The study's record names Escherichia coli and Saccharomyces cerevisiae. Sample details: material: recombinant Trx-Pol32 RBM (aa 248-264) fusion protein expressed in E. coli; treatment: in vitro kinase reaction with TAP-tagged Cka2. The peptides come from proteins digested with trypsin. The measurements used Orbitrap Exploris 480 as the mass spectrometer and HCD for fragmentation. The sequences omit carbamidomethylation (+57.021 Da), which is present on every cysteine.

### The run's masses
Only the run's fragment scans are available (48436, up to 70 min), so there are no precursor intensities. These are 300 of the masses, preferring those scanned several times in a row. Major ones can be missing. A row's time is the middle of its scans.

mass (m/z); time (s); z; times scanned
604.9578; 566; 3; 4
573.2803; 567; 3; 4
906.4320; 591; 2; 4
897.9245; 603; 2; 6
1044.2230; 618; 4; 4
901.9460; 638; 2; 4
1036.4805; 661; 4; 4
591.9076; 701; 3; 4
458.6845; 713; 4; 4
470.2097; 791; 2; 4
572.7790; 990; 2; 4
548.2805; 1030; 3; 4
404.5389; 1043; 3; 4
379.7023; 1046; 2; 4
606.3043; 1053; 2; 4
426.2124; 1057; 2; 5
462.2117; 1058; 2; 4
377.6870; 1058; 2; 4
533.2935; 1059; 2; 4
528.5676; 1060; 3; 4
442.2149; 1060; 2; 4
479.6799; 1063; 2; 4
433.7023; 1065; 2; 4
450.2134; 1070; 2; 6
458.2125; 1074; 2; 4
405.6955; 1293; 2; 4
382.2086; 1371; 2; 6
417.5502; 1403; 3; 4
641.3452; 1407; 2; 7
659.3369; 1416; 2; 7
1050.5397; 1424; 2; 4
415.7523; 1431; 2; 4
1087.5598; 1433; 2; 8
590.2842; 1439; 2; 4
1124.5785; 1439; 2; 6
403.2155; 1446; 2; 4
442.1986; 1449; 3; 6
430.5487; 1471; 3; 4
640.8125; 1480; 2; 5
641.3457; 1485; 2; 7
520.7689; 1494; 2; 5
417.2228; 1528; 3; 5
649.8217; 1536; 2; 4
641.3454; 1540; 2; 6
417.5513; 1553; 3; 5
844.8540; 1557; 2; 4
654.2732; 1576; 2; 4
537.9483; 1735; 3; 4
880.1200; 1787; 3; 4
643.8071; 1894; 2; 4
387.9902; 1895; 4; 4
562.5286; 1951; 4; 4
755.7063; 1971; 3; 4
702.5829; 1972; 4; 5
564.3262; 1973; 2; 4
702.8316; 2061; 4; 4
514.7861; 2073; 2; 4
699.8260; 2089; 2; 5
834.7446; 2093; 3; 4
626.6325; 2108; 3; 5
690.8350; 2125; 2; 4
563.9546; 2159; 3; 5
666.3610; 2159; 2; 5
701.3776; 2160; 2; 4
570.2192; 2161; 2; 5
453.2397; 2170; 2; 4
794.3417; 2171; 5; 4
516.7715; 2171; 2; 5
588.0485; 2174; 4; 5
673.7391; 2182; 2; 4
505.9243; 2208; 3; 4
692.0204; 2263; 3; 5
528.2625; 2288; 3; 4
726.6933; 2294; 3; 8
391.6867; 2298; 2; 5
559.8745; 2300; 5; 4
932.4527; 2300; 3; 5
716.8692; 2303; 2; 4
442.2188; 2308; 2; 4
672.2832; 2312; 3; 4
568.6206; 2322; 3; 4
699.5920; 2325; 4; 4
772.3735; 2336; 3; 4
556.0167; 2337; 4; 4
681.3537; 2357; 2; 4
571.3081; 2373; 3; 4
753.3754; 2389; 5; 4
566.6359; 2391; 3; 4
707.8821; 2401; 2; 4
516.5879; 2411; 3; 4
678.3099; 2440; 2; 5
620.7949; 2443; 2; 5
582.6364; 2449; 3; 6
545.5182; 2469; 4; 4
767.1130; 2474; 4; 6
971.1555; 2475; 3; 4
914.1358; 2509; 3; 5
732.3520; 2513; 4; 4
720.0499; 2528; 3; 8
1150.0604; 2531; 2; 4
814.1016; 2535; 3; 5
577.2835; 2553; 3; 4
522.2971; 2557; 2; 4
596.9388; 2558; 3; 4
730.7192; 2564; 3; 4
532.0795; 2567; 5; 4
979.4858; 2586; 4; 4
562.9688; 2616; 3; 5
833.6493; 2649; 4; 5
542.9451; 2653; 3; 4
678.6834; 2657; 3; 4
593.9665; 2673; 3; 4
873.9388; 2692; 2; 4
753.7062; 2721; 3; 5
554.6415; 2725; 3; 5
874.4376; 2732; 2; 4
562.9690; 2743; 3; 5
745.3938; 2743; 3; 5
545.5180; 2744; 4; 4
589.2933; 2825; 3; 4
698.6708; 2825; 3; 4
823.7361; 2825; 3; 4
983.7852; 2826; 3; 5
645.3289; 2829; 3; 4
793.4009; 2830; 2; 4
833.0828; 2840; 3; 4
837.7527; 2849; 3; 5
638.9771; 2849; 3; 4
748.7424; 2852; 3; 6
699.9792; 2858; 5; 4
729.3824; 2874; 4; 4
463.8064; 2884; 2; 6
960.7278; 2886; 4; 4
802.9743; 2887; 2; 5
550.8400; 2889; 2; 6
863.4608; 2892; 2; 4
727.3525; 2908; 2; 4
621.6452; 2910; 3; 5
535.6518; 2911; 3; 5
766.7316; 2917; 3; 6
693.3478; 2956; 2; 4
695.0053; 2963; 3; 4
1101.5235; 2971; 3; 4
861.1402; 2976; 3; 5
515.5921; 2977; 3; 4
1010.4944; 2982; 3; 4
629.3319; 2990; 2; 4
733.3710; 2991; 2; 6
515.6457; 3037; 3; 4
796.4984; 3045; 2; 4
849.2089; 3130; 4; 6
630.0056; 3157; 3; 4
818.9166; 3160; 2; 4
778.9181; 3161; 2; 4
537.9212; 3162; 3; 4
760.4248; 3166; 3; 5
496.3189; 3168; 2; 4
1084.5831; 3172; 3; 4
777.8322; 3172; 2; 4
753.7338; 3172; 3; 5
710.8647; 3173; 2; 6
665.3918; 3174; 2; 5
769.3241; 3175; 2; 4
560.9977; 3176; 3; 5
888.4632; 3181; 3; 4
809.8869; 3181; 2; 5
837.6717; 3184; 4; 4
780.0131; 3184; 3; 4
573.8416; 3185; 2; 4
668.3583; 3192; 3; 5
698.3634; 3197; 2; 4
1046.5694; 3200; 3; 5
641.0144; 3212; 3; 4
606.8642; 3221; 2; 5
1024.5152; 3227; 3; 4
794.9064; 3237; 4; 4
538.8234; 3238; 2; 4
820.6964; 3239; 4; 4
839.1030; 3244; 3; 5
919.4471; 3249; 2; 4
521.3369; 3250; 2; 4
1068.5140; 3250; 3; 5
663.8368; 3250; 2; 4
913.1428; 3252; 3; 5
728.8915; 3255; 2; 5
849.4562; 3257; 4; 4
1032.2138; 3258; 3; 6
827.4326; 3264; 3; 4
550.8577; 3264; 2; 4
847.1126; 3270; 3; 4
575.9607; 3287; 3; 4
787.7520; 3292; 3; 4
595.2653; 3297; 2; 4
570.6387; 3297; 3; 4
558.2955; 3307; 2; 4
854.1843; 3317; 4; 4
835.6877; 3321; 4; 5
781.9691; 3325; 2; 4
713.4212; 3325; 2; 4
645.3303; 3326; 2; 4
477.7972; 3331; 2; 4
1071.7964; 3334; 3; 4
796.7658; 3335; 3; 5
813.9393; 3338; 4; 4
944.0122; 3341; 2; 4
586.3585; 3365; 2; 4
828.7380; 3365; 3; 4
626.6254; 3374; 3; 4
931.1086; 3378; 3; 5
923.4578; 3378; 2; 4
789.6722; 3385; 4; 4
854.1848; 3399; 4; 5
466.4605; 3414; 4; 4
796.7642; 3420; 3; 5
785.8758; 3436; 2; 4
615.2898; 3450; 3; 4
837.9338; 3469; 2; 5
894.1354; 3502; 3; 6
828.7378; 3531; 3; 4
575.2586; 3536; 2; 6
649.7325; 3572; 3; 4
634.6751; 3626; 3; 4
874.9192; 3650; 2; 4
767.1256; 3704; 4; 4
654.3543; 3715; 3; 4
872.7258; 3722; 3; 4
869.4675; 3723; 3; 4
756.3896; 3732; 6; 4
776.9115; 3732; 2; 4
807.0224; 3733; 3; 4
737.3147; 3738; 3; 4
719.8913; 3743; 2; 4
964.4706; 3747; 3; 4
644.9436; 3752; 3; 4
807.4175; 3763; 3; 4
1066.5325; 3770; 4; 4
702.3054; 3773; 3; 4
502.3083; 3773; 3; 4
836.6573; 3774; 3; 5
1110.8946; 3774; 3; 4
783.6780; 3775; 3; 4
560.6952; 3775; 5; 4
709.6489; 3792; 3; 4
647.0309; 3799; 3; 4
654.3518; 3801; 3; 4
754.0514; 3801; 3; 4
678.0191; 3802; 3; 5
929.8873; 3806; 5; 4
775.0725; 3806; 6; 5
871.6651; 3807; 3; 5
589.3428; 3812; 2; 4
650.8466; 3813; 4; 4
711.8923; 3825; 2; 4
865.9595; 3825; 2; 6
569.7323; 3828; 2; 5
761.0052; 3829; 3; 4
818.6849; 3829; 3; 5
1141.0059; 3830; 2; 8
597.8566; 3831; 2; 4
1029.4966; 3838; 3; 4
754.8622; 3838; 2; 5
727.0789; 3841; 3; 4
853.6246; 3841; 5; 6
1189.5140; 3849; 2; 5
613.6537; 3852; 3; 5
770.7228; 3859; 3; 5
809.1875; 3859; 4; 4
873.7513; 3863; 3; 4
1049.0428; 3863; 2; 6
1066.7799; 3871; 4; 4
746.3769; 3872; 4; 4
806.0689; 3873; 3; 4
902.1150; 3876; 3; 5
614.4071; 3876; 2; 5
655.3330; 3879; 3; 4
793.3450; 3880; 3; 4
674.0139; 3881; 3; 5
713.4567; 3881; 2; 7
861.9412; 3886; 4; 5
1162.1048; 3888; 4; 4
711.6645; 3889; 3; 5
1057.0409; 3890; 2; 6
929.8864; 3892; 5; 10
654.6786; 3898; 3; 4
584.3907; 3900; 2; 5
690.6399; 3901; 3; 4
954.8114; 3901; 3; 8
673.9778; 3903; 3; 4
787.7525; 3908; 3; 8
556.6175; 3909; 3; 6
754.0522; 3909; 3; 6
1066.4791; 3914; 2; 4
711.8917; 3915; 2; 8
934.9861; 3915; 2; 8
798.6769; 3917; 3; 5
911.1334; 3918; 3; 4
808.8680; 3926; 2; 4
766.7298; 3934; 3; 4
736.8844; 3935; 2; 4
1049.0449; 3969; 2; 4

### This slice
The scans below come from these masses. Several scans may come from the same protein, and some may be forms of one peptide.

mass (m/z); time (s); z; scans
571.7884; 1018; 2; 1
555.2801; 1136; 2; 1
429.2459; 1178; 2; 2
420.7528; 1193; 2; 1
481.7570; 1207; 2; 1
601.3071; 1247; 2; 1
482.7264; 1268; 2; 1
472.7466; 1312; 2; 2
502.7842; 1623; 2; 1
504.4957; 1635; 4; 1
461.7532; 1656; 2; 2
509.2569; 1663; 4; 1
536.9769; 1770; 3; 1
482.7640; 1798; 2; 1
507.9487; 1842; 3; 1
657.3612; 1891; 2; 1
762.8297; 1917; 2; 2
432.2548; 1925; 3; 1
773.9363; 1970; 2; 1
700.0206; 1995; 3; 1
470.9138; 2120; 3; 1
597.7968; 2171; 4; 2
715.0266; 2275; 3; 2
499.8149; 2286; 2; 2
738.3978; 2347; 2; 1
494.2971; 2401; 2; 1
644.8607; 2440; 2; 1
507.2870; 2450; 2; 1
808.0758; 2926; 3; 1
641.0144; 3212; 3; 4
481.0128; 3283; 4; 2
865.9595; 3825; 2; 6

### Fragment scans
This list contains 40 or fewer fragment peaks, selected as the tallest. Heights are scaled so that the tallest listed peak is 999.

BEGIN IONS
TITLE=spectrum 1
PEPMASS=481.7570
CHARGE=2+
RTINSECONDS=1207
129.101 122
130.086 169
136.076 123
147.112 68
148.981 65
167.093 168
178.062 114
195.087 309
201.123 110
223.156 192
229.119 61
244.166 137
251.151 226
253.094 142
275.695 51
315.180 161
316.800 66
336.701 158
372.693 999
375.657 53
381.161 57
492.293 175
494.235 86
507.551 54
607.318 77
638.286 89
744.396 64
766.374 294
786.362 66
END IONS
Explained peaks: -
Possible sequences: not identified

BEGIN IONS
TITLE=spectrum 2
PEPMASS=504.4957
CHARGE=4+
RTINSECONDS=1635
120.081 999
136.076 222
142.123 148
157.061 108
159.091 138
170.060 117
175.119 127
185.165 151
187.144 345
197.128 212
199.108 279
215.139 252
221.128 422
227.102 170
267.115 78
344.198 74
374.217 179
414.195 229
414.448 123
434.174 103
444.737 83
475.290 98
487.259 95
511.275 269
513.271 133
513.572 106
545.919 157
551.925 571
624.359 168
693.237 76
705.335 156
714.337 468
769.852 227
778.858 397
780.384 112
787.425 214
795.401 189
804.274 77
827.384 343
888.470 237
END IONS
Explained peaks: 175.119 = y1 +R, 374.217 = y3 +AQ, 511.275 = y4 +H, 624.359 = y5 +L, 787.425 = y6 +Y, 888.470 = y7 +T, 444.737 = y7^2+, 513.271 = y8^2+ +H, 714.337 = y12^2+, 778.858 = y13^2+ +E, 827.384 = y14^2+ +P, 551.925 = y14^3+, 414.195 = y14^4+, 215.139 = b2 +IT, 705.335 = y12-18^2+, 769.852 = y13-18^2+, 197.128 = b2-18, 344.198 = b3-18, 187.144 = a2, 199.108 = internal-PE-28, 227.102 = internal-PE, 120.081 = F immonium, 136.076 = Y immonium, 414.448 = y14^4+ isotope
Possible sequences:
1) ITFPEGSEEHTYLHAQR (prob. 99%)

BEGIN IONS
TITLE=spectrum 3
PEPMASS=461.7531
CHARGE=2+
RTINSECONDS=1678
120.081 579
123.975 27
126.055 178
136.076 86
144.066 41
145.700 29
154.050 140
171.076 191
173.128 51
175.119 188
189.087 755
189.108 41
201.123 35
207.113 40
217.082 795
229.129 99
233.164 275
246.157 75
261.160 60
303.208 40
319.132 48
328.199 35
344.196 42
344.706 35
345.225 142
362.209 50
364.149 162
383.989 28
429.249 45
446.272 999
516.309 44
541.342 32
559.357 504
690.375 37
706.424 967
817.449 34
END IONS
Explained peaks: 175.119 = y1 +R, 246.157 = y2 +A, 345.225 = y3 +V, 446.272 = y4 +T, 559.357 = y5 +I, 706.424 = y6 +F, 217.082 = b2 +SE, 364.149 = b3 +F, 229.129 = y2-17, 328.199 = y3-17, 429.249 = y4-17, 541.342 = y5-18, 344.706 = y6-18^2+, 817.449 = y7-18, 189.087 = a2, 173.128 = internal-TV-28, 201.123 = internal-TV, 233.164 = internal-FI-28, 261.160 = internal-FI, 344.196 = internal-FIT-18, 362.209 = internal-FIT, 120.081 = F immonium
Possible sequences:
1) SEFITVAR (prob. 90%)

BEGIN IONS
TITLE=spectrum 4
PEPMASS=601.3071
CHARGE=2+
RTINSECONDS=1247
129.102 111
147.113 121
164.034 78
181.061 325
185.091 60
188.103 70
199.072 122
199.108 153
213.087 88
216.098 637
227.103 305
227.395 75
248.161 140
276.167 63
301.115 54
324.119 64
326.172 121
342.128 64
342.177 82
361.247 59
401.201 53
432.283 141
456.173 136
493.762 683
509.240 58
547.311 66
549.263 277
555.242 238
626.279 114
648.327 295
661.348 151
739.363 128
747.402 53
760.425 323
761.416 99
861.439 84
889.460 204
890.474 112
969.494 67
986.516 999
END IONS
Explained peaks: 147.113 = y1 +K, 248.161 = y2 +T, 361.247 = y3 +I, 432.283 = y4 +A, 547.311 = y5 +D, 661.348 = y6 +N, 760.425 = y7 +V, 889.460 = y8 +E, 986.516 = y9 +P, 493.762 = y9^2+, 216.098 = b2 +SQ, 129.102 = y1-18, 969.494 = y9-17, 199.072 = b2-17, 188.103 = a2, 199.108 = internal-PE-28, 227.103 = internal-PE, 301.115 = internal-NDA, 326.172 = internal-PEV, 401.201 = internal-DAIT, 555.242 = internal-PEVND, 626.279 = internal-PEVNDA
Possible sequences:
1) SQPEVNDAITK (prob. 99%)

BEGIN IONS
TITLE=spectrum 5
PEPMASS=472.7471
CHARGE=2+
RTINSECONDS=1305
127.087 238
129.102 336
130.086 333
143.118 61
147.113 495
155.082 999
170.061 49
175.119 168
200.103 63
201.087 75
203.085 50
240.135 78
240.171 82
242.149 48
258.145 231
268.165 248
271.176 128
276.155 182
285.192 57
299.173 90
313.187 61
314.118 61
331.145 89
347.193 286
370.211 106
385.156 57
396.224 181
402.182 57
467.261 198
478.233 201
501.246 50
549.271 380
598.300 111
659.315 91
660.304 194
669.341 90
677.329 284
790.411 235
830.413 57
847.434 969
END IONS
Explained peaks: 147.113 = y1 +K, 276.155 = y2 +E, 347.193 = y3 +A, 478.233 = y4 +M, 549.271 = y5 +A, 677.329 = y6 +Q, 790.411 = y7 +L, 847.434 = y8 +G, 155.082 = b2 +PG, 268.165 = b3 +L, 396.224 = b4 +Q, 467.261 = b5 +A, 598.300 = b6 +M, 669.341 = b7 +A, 129.102 = y1-18, 130.086 = y1-17, 258.145 = y2-18, 659.315 = y6-18, 660.304 = y6-17, 830.413 = y8-17, 127.087 = a2, 240.171 = a3, 200.103 = internal-QA, 201.087 = internal-AE, 203.085 = internal-AM, 242.149 = internal-LQ, 299.173 = internal-GLQ, 313.187 = internal-LQA, 331.145 = internal-QAM, 370.211 = internal-GLQA, 402.182 = internal-QAMA
Possible sequences:
1) PGLQAMAEK (prob. 99%)

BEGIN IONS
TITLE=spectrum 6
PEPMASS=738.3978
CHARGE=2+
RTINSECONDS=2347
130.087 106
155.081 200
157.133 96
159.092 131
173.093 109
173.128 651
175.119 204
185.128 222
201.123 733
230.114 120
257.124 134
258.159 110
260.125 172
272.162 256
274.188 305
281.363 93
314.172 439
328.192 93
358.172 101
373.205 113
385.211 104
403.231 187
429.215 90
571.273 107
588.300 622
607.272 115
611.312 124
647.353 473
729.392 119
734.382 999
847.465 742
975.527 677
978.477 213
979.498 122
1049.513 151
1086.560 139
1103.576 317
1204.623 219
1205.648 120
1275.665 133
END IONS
Explained peaks: 175.119 = y1 +R, 274.188 = y2 +V, 403.231 = y3 +E, 647.353 = y5 +PF, 734.382 = y6 +S, 847.465 = y7 +L, 975.527 = y8 +Q, 1103.576 = y9 +Q, 1204.623 = y10 +T, 1275.665 = y11 +A, 201.123 = b2 +SL, 272.162 = b3 +A, 373.205 = b4 +T, 1086.560 = y9-17, 611.312 = b6-18, 173.128 = a2, 729.392 = precursor-18^2+, 155.081 = internal-AT-18, 157.133 = internal-LA-28, 173.093 = internal-AT, 185.128 = internal-LA, 230.114 = internal-TQ, 257.124 = internal-QQ, 358.172 = internal-TQQ
Possible sequences:
1) SLATQQLSPFEVR (prob. 99%)

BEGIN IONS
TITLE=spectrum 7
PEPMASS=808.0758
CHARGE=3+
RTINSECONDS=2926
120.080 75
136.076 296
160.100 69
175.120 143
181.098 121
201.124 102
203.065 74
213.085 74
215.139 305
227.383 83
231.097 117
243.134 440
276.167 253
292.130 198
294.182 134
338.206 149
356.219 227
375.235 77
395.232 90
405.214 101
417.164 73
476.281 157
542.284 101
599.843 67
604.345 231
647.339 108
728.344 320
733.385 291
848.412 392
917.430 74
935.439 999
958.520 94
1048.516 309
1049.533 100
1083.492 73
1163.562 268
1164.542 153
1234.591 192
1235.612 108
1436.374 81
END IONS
Explained peaks: 175.120 = y1 +R, 276.167 = y2 +T, 375.235 = y3 +V, 476.281 = y4 +T, 604.345 = y5 +Q, 733.385 = y6 +E, 848.412 = y7 +D, 935.439 = y8 +S, 1048.516 = y9 +L, 1163.562 = y10 +D, 1234.591 = y11 +A, 243.134 = b2 +EL, 356.219 = b3 +I, 647.339 = b5 +YQ, 958.520 = b8 +PTL, 917.430 = y8-18, 338.206 = b3-18, 215.139 = a2, 201.124 = internal-LS, 203.065 = internal-SD, 213.085 = internal-TE-18, 231.097 = internal-TE, 292.130 = internal-YQ, 405.214 = internal-IYQ, 417.164 = internal-TEAD, 542.284 = internal-PTLTE, 136.076 = Y immonium
Possible sequences:
1) ELIYQPTLTEADLSDEQTVTR (prob. 90%)

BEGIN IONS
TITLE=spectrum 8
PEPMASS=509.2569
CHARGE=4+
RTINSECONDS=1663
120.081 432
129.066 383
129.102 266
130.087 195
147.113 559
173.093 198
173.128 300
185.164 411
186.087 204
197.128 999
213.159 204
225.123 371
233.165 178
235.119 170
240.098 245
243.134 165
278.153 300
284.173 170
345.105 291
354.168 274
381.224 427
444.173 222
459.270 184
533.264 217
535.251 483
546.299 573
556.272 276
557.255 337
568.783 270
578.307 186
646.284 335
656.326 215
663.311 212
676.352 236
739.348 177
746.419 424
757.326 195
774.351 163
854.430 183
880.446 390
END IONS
Explained peaks: 147.113 = y1 +K, 284.173 = y2 +H, 381.224 = y3 +P, 676.352 = y6 +GTH, 880.446 = y8 +GF, 533.264 = y10^2+ +GQ, 568.783 = y11^2+ +A, 213.159 = b2 +VI, 557.255 = b5 +NDD, 656.326 = b6 +V, 129.102 = y1-18, 130.087 = y1-17, 185.164 = a2, 345.105 = internal-NDD, 444.173 = internal-NDDV, 120.081 = F immonium
Possible sequences:
1) VINDDVIEAGQGFGTHPHK (prob. 99%)

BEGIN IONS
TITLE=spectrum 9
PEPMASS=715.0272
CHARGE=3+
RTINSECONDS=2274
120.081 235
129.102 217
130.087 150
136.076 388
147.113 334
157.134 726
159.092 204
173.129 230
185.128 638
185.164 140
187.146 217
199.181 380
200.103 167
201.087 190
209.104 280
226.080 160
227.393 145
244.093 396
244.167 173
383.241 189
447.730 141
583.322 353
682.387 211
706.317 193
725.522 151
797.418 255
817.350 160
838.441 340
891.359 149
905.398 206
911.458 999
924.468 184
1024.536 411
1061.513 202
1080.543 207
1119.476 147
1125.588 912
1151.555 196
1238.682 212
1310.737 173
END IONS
Explained peaks: 147.113 = y1 +K, 383.241 = y3 +HV, 583.322 = y5 +AE, 682.387 = y6 +V, 797.418 = y7 +D, 911.458 = y8 +N, 1024.536 = y9 +I, 1125.588 = y10 +T, 1238.682 = y11 +L, 185.128 = b2 +IA, 706.317 = b6, 905.398 = b8 +QA, 129.102 = y1-18, 130.087 = y1-17, 817.350 = b7-17, 157.134 = a2, 200.103 = internal-QA, 201.087 = internal-AE, 226.080 = internal-EN-18, 244.093 = internal-EN, 136.076 = Y immonium
Possible sequences:
1) IAENYDQALTINDVAEHVK (prob. 99%)

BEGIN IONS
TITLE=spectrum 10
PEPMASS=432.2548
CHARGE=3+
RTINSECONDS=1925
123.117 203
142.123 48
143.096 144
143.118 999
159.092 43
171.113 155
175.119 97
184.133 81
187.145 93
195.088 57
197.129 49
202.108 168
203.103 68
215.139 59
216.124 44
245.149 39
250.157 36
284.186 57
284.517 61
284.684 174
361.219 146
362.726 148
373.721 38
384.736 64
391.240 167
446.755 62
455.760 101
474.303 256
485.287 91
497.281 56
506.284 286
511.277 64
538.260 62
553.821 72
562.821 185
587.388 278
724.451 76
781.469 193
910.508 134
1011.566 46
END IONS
Explained peaks: 175.119 = y1 +R, 361.219 = y3 +SV, 474.303 = y4 +I, 587.388 = y5 +L, 724.451 = y6 +H, 362.726 = y6^2+, 781.469 = y7 +G, 391.240 = y7^2+, 910.508 = y8 +E, 455.760 = y8^2+, 1011.566 = y9 +T, 506.284 = y9^2+, 562.821 = y10^2+ +L, 171.113 = b2 +GI, 446.755 = y8-18^2+, 497.281 = y9-18^2+, 553.821 = y10-18^2+, 143.118 = a2, 187.145 = internal-LT-28, 195.088 = internal-GH, 197.129 = internal-LT-18, 215.139 = internal-LT
Possible sequences:
1) GILTEGHLISVR (prob. 99%)

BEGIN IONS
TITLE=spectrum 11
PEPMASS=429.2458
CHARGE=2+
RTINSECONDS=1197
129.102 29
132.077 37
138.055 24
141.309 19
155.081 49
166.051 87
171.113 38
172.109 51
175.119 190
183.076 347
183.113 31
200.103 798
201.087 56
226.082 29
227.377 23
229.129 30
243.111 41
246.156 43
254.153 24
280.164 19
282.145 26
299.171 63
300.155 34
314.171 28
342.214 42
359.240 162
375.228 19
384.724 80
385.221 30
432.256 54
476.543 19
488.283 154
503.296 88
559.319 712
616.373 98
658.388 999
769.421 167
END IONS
Explained peaks: 175.119 = y1 +R, 246.156 = y2 +A, 359.240 = y3 +L, 488.283 = y4 +E, 559.319 = y5 +A, 280.164 = y5^2+, 658.388 = y6 +V, 200.103 = b2 +AQ, 299.171 = b3 +V, 229.129 = y2-17, 342.214 = y3-17, 769.421 = y7-17, 384.724 = y7-18^2+, 183.076 = b2-17, 282.145 = b3-17, 172.109 = a2, 171.113 = internal-VA, 201.087 = internal-AE, 300.155 = internal-VAE, 314.171 = internal-AEL
Possible sequences:
1) AQVAELAR (prob. 99%)

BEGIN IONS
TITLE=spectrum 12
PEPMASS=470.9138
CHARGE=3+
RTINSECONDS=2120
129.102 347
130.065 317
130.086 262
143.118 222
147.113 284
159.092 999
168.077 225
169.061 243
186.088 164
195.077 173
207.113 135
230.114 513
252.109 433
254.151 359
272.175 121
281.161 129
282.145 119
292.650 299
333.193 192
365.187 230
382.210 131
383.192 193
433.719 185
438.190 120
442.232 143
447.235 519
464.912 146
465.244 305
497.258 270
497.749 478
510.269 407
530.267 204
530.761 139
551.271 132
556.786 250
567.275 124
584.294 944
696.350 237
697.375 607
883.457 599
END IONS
Explained peaks: 147.113 = y1 +K, 333.193 = y2 +W, 447.235 = y3 +N, 584.294 = y4 +H, 292.650 = y4^2+, 697.375 = y5 +I, 883.457 = y6 +W, 442.232 = y6^2+, 556.786 = y8^2+ +TQ, 186.088 = b2 +QG, 129.102 = y1-18, 130.086 = y1-17, 433.719 = y6-17^2+, 497.749 = y7-17^2+, 168.077 = b2-18, 169.061 = b2-17, 281.161 = b3-18, 282.145 = b3-17, 382.210 = b4-18, 383.192 = b4-17, 510.269 = b5-18, 696.350 = b6-18, 464.912 = precursor-18^3+, 230.114 = internal-TQ, 252.109 = internal-HN, 438.190 = internal-HNW, 551.271 = internal-WIHN, 159.092 = W immonium
Possible sequences:
1) QGITQWIHNWK (prob. 99%)

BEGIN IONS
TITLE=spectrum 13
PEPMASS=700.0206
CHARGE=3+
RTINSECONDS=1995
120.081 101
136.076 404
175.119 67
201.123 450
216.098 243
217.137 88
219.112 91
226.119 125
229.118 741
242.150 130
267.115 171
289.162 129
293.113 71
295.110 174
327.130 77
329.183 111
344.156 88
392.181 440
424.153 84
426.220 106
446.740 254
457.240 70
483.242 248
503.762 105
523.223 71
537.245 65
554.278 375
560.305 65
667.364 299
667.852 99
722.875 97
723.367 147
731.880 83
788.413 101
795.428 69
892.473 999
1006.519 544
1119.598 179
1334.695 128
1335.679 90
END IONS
Explained peaks: 175.119 = y1 +R, 289.162 = y3 +GG, 426.220 = y4 +H, 483.242 = y5 +G, 554.278 = y6 +A, 667.364 = y7 +L, 795.428 = y8 +Q, 892.473 = y9 +P, 446.740 = y9^2+, 1006.519 = y10 +N, 503.762 = y10^2+, 1119.598 = y11 +I, 560.305 = y11^2+, 1334.695 = y13 +SQ, 667.852 = y13^2+, 731.880 = y14^2+ +Q, 788.413 = y15^2+ +L, 229.118 = b2 +VE, 392.181 = b3 +Y, 523.223 = b4 +M, 722.875 = y14-18^2+, 723.367 = y14-17^2+, 201.123 = a2, 216.098 = internal-QS, 226.119 = internal-PQ, 242.150 = internal-LQ, 267.115 = internal-YM-28, 293.113 = internal-EY, 295.110 = internal-YM, 329.183 = internal-LQS, 344.156 = internal-QSQ, 424.153 = internal-EYM, 457.240 = internal-LQSQ, 136.076 = Y immonium
Possible sequences:
1) VEYMLQSQINPQLAGHGGR (prob. 99%)

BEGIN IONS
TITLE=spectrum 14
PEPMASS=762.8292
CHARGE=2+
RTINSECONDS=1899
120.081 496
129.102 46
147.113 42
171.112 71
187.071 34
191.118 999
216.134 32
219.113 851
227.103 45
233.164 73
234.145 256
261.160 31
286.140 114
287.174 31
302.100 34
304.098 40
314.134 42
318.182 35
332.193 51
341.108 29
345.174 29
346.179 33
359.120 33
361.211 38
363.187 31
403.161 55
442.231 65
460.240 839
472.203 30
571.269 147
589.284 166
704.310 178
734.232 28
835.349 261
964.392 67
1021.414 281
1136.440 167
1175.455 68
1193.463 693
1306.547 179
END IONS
Explained peaks: 147.113 = y1 +K, 234.145 = y2 +S, 363.187 = y3 +E, 460.240 = y4 +P, 589.284 = y5 +E, 704.310 = y6 +D, 835.349 = y7 +M, 964.392 = y8 +E, 1021.414 = y9 +G, 1136.440 = y10 +D, 1193.463 = y11 +G, 1306.547 = y12 +L, 219.113 = b2 +AF, 332.193 = b3 +L, 129.102 = y1-18, 216.134 = y2-18, 345.174 = y3-18, 442.231 = y4-18, 571.269 = y5-18, 1175.455 = y11-18, 191.118 = a2, 171.112 = internal-LG, 187.071 = internal-GE, 227.103 = internal-EP, 233.164 = internal-FL-28, 261.160 = internal-FL, 286.140 = internal-LGD, 302.100 = internal-DGE, 314.134 = internal-PES, 318.182 = internal-FLG, 359.120 = internal-GDGE, 120.081 = F immonium
Possible sequences:
1) AFLGDGEMDEPESK (prob. 99%)

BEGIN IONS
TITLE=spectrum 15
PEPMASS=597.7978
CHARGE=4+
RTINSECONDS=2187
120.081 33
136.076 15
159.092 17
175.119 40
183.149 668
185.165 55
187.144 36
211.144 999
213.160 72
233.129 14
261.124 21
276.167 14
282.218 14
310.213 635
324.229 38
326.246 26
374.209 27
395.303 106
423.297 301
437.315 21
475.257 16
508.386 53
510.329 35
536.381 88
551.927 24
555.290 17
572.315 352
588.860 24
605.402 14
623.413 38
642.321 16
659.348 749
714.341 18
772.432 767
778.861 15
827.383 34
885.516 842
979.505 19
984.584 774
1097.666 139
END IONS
Relative to scan 2, the neutral mass is about 373.21 Da heavier. Recurring here: scan 2's y1, y12^2+, y13^2+, y14^2+ and y14^3+.
Explained peaks: 175.119 = y1 +R, 642.321 = y10^2+, 714.341 = y12^2+ +GS, 778.861 = y13^2+ +E, 827.383 = y14^2+ +P, 551.927 = y14^3+, 211.144 = b2 +LP, 374.209 = b3 +Y, 183.149 = a2, 475.257 = internal-PYIT, 120.081 = F immonium, 136.076 = Y immonium
Possible sequences:
1) LPYITFPEGSEEHTYLHAQR (prob. 90%)

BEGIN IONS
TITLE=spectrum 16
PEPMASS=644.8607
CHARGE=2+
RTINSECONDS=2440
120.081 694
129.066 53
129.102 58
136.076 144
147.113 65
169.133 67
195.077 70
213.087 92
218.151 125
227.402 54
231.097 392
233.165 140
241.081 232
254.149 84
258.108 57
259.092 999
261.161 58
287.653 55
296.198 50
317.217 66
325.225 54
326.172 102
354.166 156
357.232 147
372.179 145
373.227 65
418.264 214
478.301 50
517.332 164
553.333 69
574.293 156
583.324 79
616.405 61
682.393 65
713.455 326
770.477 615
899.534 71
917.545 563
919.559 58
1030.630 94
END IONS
Explained peaks: 147.113 = y1 +K, 218.151 = y2 +A, 317.217 = y3 +V, 418.264 = y4 +T, 517.332 = y5 +V, 616.405 = y6 +V, 713.455 = y7 +P, 357.232 = y7^2+, 770.477 = y8 +G, 917.545 = y9 +F, 1030.630 = y10 +I, 259.092 = b2 +EE, 372.179 = b3 +I, 129.102 = y1-18, 899.534 = y9-18, 241.081 = b2-18, 354.166 = b3-18, 231.097 = a2, 233.165 = internal-IF-28, 254.149 = internal-GPV, 261.161 = internal-IF, 296.198 = internal-PVV, 120.081 = F immonium
Possible sequences:
1) EEIFGPVVTVAK (prob. 99%)

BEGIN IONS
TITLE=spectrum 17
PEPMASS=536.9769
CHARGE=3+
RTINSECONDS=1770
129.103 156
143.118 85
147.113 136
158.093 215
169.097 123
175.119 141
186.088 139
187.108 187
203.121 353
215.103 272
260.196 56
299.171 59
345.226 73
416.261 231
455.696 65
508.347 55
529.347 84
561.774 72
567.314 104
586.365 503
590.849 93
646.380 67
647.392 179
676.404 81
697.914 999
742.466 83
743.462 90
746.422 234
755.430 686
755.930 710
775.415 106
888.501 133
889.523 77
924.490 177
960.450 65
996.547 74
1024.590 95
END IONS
Explained peaks: 175.119 = y1 +R, 345.226 = y3 +VA, 416.261 = y4 +A, 529.347 = y5 +L, 586.365 = y6 +G, 742.466 = y8 +GV, 1024.590 = y11 +PGQ, 590.849 = y12^2+ +R, 647.392 = y13^2+ +L, 697.914 = y14^2+ +T, 755.430 = y15^2+ +D, 215.103 = b2 +VD, 924.490 = b9, 158.093 = y1-17, 746.422 = y15-18^2+, 187.108 = a2, 186.088 = internal-GQ, 755.930 = y15^2+ isotope
Possible sequences:
1) VDTLRPGQGVGLAVAR (prob. 99%)

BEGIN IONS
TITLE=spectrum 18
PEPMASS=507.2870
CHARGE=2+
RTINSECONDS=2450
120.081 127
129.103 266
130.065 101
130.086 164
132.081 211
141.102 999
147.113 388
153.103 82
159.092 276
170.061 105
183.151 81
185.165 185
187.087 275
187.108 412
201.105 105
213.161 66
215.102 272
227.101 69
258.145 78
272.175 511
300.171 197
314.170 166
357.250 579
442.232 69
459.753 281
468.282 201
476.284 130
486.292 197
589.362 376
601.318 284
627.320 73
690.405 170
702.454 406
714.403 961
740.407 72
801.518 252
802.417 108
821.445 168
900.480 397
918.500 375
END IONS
Explained peaks: 147.113 = y1 +K, 357.250 = y3 +PL, 486.292 = y4 +E, 601.318 = y5 +D, 714.403 = y6 +L, 900.480 = y7 +W, 300.171 = b2 +LW, 129.103 = y1-18, 130.086 = y1-17, 468.282 = y4-18, 442.232 = y7-17^2+, 272.175 = a2, 227.101 = internal-EP, 159.092 = W immonium
Possible sequences:
1) LWLDEPLK (prob. 99%)

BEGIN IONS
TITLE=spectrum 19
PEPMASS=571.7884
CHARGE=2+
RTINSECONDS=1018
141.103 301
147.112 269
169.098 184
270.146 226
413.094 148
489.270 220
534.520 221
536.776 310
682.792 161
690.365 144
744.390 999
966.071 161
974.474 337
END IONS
Explained peaks: 147.112 = y1 +K, 489.270 = y5, 744.390 = y8 +PSA, 974.474 = y10 +TE, 169.098 = b2 +AP, 270.146 = b3 +T, 141.103 = a2
Possible sequences:
1) APTEPSAGGEVK (prob. 90%)

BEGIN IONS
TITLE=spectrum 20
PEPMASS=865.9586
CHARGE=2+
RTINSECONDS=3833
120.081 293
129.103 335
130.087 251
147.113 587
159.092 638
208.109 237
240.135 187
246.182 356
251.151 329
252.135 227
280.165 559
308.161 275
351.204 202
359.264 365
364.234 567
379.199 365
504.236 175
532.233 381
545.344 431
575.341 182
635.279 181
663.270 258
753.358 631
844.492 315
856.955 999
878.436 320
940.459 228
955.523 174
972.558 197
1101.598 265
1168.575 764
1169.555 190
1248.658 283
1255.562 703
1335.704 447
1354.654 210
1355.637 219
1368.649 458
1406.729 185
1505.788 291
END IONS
Explained peaks: 147.113 = y1 +K, 246.182 = y2 +V, 359.264 = y3 +L, 545.344 = y4 +W, 844.492 = y7 +ALD, 972.558 = y8 +Q, 1101.598 = y9 +E, 1248.658 = y10 +F, 1335.704 = y11 +S, 1406.729 = y12 +A, 1505.788 = y13 +V, 129.103 = y1-18, 130.087 = y1-17, 955.523 = y8-17, 208.109 = b2-18, 308.161 = b3-17, 379.199 = b4-17, 940.459 = b9-18, 1168.575 = b11-18, 1169.555 = b11-17, 1354.654 = b12-18, 1355.637 = b12-17, 856.955 = precursor-18^2+, 120.081 = F immonium, 159.092 = W immonium
Possible sequences:
1) QPVASFEQALDWLVK (prob. 99%)
Another precursor seems to contribute: IIHLTDDSFDTDVLK, charge 2, m/z 866.44; its peaks: 364.234 = b3, 575.341 = y5, 1255.562 = y11, 1368.649 = y12

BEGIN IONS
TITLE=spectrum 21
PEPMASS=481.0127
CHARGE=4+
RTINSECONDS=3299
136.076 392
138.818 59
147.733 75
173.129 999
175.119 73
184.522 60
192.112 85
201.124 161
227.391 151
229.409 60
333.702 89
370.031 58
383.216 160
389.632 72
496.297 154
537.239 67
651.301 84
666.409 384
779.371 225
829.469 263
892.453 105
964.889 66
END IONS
Explained peaks: 175.119 = y1 +R, 383.216 = y3 +HA, 192.112 = y3^2+, 496.297 = y4 +I, 666.409 = y6 +GL, 333.702 = y6^2+, 829.469 = y7 +Y, 201.124 = b2 +SI, 173.129 = a2, 136.076 = Y immonium
Possible sequences:
1) SIIEHAAEQLYGLIHAR (prob. 90%)

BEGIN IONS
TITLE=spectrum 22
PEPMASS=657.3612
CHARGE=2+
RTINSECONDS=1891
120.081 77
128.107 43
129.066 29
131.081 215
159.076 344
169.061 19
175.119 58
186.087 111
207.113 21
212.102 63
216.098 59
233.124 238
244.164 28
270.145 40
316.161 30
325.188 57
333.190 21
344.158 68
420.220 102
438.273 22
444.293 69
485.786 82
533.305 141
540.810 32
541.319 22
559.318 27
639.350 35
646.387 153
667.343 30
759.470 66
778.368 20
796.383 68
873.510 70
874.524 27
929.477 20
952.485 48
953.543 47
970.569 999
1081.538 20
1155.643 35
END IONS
Explained peaks: -
Possible sequences: no reliable match

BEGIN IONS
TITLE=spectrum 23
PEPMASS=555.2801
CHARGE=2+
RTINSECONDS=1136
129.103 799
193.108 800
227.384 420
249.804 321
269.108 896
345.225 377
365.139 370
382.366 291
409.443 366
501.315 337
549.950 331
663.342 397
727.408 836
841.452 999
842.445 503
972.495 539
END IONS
Explained peaks: 501.315 = y4, 727.408 = y6 +PE, 841.452 = y7 +N, 972.495 = y8 +M, 269.108 = b2 +HM, 365.139 = b3-18
Possible sequences:
1) HMNPELVNR (prob. 99%)

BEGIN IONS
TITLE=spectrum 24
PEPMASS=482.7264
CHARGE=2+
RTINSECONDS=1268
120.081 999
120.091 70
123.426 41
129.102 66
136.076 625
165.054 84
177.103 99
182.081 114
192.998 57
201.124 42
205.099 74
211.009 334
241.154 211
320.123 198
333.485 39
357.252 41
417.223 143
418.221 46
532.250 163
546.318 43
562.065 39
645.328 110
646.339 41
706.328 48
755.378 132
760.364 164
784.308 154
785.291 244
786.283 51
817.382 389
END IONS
Explained peaks: 417.223 = y3 +QNR, 532.250 = y4 +D, 645.328 = y5 +L, 760.364 = y6 +D, 817.382 = y7 +G, 205.099 = b2 +FG, 320.123 = b3 +D, 177.103 = a2, 120.081 = F immonium
Possible sequences:
1) FGDLDQNR (prob. 99%)

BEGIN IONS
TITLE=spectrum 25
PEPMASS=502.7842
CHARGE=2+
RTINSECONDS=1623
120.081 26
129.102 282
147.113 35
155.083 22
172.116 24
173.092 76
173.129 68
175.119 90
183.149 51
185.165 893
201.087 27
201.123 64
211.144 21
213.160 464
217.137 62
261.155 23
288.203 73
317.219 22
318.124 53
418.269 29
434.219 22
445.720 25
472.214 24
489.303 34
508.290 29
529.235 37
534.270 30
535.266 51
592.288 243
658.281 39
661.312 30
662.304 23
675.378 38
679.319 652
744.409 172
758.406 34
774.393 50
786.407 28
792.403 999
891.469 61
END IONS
Explained peaks: 175.119 = y1 +R, 434.219 = y3 +VC, 535.266 = y4 +T, 592.288 = y5 +G, 679.319 = y6 +S, 792.403 = y7 +L, 891.469 = y8 +V, 213.160 = b2 +LV, 318.124 = y2-17, 661.312 = y6-18, 774.393 = y7-18, 185.165 = a2, 173.129 = internal-LS-28, 201.123 = internal-LS
Possible sequences:
1) LVLSGTVCR (prob. 90%)
Another precursor seems to contribute: AEQWATGLK, charge 2, m/z 502.26; its peaks: 147.113 = y1, 201.087 = b2, 317.219 = y3, 418.269 = y4, 489.303 = y5, 675.378 = y6

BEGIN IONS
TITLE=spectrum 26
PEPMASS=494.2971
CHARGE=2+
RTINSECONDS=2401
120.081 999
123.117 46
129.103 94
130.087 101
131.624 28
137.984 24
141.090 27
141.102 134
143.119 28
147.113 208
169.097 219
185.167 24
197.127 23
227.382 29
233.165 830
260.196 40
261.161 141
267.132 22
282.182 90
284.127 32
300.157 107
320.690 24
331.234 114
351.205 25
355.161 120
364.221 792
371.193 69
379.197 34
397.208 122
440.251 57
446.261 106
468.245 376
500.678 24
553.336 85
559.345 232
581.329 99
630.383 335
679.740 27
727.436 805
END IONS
Explained peaks: 147.113 = y1 +K, 260.196 = y2 +I, 331.234 = y3 +A, 446.261 = y4 +D, 559.345 = y5 +I, 630.383 = y6 +A, 727.436 = y7 +P, 364.221 = y7^2+, 261.161 = b2 +FL, 129.103 = y1-18, 130.087 = y1-17, 233.165 = a2, 141.102 = internal-PA-28, 169.097 = internal-PA, 282.182 = internal-LPA, 300.157 = internal-AID, 371.193 = internal-AIDA, 397.208 = internal-PAID, 468.245 = internal-PAIDA, 581.329 = internal-PAIDAI, 120.081 = F immonium
Possible sequences:
1) FLPAIDAIK (prob. 99%)

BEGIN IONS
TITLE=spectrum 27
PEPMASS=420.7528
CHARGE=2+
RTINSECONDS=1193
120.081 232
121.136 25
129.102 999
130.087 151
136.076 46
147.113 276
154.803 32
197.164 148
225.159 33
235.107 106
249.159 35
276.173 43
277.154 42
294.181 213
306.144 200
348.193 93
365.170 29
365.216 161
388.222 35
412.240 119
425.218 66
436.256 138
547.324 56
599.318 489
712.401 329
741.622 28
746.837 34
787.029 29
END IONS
Explained peaks: 147.113 = y1 +K, 294.181 = y2 +F, 365.216 = y3 +A, 436.256 = y4 +A, 599.318 = y5 +Y, 712.401 = y6 +I, 547.324 = b5, 129.102 = y1-18, 130.087 = y1-17, 276.173 = y2-18, 277.154 = y2-17, 348.193 = y3-17, 225.159 = b2-17, 388.222 = b3-17, 412.240 = precursor-17^2+, 235.107 = internal-YA, 306.144 = internal-YAA, 120.081 = F immonium, 136.076 = Y immonium
Possible sequences:
1) KIYAAFK (prob. 99%)

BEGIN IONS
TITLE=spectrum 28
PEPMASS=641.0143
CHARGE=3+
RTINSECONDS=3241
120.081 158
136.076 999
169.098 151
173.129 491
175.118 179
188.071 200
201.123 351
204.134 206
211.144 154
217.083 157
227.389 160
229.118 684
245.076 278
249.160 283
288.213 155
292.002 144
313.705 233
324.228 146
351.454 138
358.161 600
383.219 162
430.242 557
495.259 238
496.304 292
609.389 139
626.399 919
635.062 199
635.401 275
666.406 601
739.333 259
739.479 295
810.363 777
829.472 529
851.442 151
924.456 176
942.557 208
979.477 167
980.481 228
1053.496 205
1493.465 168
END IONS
Same neutral mass as scan 21, at another charge. The peaks in common include scan 21's b2, y1, y3, y4, y6 and y7.
Explained peaks: 175.118 = y1 +R, 383.219 = y3 +HA, 496.304 = y4 +I, 609.389 = y5 +L, 666.406 = y6 +G, 829.472 = y7 +Y, 942.557 = y8 +L, 201.123 = b2 +SI, 851.442 = b8, 979.477 = b9 +Q, 173.129 = a2, 136.076 = Y immonium
Possible sequences:
1) SIIEHAAEQLYGLIHAR (prob. 99%)

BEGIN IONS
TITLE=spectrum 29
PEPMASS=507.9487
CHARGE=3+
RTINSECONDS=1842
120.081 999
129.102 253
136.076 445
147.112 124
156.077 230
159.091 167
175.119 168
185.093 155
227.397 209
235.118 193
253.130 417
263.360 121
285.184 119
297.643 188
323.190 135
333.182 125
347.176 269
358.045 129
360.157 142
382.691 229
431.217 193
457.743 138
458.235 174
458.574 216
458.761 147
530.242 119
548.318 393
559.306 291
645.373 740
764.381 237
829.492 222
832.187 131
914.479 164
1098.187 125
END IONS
Explained peaks: 175.119 = y1 +R, 548.318 = y4 +PLY, 645.373 = y5 +P, 323.190 = y5^2+, 829.492 = y7 +AL, 431.217 = b4, 297.643 = b5^2+ +Y, 347.176 = b6^2+ +V, 764.381 = b7 +A, 382.691 = b7^2+, 136.076 = Y immonium
Possible sequences:
1) HGHVYVALPPLYR (prob. 99%)

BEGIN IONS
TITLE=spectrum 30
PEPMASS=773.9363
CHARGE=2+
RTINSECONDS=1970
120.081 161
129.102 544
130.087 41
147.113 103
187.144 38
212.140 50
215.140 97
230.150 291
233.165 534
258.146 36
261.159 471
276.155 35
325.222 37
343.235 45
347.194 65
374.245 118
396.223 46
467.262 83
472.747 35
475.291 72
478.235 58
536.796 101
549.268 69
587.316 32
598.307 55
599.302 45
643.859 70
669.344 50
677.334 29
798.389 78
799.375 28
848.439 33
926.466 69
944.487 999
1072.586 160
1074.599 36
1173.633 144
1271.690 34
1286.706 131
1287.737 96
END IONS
Relative to scan 5, this peptide measures about 602.38 Da heavier. The peaks in common include scan 5's y1, y2, y3, y4, y5 and y6.
Explained peaks: 147.113 = y1 +K, 276.155 = y2 +E, 347.194 = y3 +A, 478.235 = y4 +M, 549.268 = y5 +A, 677.334 = y6 +Q, 944.487 = y9 +PGL, 472.747 = y9^2+, 1072.586 = y10 +K, 536.796 = y10^2+, 1173.633 = y11 +T, 587.316 = y11^2+, 1286.706 = y12 +L, 643.859 = y12^2+, 261.159 = b2 +FI, 374.245 = b3 +L, 475.291 = b4 +T, 129.102 = y1-18, 130.087 = y1-17, 258.146 = y2-18, 926.466 = y9-18, 233.165 = a2, 187.144 = internal-LT-28, 212.140 = internal-TK-18, 215.140 = internal-LT, 230.150 = internal-TK, 325.222 = internal-LTK-18, 343.235 = internal-LTK, 396.223 = internal-PGLQ, 467.262 = internal-PGLQA, 120.081 = F immonium
Possible sequences:
1) FILTKPGLQAMAEK (prob. 99%)

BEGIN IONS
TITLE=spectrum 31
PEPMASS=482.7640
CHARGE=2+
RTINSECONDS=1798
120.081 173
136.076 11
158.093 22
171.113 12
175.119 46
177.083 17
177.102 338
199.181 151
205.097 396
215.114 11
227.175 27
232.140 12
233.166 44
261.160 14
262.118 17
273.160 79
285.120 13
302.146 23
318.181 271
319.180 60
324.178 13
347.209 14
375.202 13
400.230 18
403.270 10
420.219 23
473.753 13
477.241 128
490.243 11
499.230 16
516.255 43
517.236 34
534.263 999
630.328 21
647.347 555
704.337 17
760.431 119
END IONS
Explained peaks: 175.119 = y1 +R, 232.140 = y2 +G, 420.219 = y4 +TS, 477.241 = y5 +G, 534.263 = y6 +G, 647.347 = y7 +I, 324.178 = y7^2+, 760.431 = y8 +L, 205.097 = b2 +GF, 318.181 = b3 +L, 158.093 = y1-17, 215.114 = y2-17, 302.146 = y3-17, 516.255 = y6-18, 517.236 = y6-17, 177.102 = a2, 171.113 = internal-IG, 199.181 = internal-LI-28, 227.175 = internal-LI, 233.166 = internal-FL-28, 261.160 = internal-FL, 120.081 = F immonium
Possible sequences:
1) GFLIGGTSGR (prob. 99%)

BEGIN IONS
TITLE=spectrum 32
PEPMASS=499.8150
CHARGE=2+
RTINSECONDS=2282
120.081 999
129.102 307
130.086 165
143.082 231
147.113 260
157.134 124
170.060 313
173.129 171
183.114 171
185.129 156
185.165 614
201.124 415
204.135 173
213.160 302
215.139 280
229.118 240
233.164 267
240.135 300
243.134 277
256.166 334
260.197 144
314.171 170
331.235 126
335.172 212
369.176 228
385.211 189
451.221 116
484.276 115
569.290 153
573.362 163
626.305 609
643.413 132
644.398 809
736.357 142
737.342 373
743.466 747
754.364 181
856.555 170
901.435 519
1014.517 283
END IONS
Explained peaks: 147.113 = y1 +K, 260.197 = y2 +L, 331.235 = y3 +A, 573.362 = y5 +LE, 644.398 = y6 +A, 743.466 = y7 +V, 856.555 = y8 +I, 143.082 = b2 +AA, 256.166 = b3 +I, 129.102 = y1-18, 130.086 = y1-17, 314.171 = internal-ALE, 385.211 = internal-ALEA
Possible sequences:
1) AAIVALEALK (prob. 99%)

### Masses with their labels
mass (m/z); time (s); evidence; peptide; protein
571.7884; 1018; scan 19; APTEPSAGGEVK; ftsN
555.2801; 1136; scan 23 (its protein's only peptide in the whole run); HMNPELVNR; matP (rests on one peptide)
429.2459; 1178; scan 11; AQVAELAR; kdsA
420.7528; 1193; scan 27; KIYAAFK; aceE
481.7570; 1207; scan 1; unassigned; -
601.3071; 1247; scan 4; SQPEVNDAITK; ydgH
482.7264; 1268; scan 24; FGDLDQNR; thiI
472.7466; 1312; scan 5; PGLQAMAEK; CKB1
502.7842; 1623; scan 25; LVLSGTVCR; priB
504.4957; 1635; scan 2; ITFPEGSEEHTYLHAQR; aceE
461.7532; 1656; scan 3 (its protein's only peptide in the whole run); SEFITVAR; atpH (rests on one peptide)
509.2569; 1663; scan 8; VINDDVIEAGQGFGTHPHK; yhhW
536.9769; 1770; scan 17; VDTLRPGQGVGLAVAR; phoQ
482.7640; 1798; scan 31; GFLIGGTSGR; aceE
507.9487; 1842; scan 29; HGHVYVALPPLYR; parE
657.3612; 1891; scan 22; unassigned; -
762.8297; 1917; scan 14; AFLGDGEMDEPESK; aceE
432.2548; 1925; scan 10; GILTEGHLISVR; yieE
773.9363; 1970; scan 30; FILTKPGLQAMAEK; CKB1
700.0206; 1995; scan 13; VEYMLQSQINPQLAGHGGR; nfuA
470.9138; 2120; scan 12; QGITQWIHNWK; rnhA
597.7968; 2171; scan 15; LPYITFPEGSEEHTYLHAQR; aceE
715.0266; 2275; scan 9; IAENYDQALTINDVAEHVK; melR
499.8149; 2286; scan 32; AAIVALEALK; rnhA
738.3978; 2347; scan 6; SLATQQLSPFEVR; melR
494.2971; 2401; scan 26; FLPAIDAIK; zapE
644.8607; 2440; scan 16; EEIFGPVVTVAK; ALD6
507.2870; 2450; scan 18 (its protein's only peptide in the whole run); LWLDEPLK; lolC (rests on one peptide)
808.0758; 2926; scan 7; ELIYQPTLTEADLSDEQTVTR; gyrB
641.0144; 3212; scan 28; SIIEHAAEQLYGLIHAR; CKB1
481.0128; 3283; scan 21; SIIEHAAEQLYGLIHAR; CKB1
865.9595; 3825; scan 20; QPVASFEQALDWLVK; gyrB

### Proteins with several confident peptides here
- Scans 2, 14, 15, 27 and 31: 5 peptides of Pyruvate dehydrogenase E1 component (aceE, P0AFG9). These scans cover residues 227-240, 369-375, 437-456 and 622-631 of its 887 residues.
- Scans 5, 21, 28 and 30: 3 peptides of Casein kinase II subunit beta (CKB1, P43639, Saccharomyces cerevisiae). These scans cover residues 117-147 of its 278 residues.
- Scans 6 and 9: 2 peptides of Melibiose operon regulatory protein (melR, P0ACH8). These scans cover residues 124-136 and 200-218 of its 302 residues.
- Scans 7 and 20: 2 peptides of DNA gyrase subunit B (gyrB, P0AES7). These scans cover residues 608-628 and 714-728 of its 804 residues.
- Scans 12 and 32: 2 peptides of Ribonuclease HI (rnhA, P0A7Y6). These scans cover residues 51-60 and 76-86 of its 155 residues.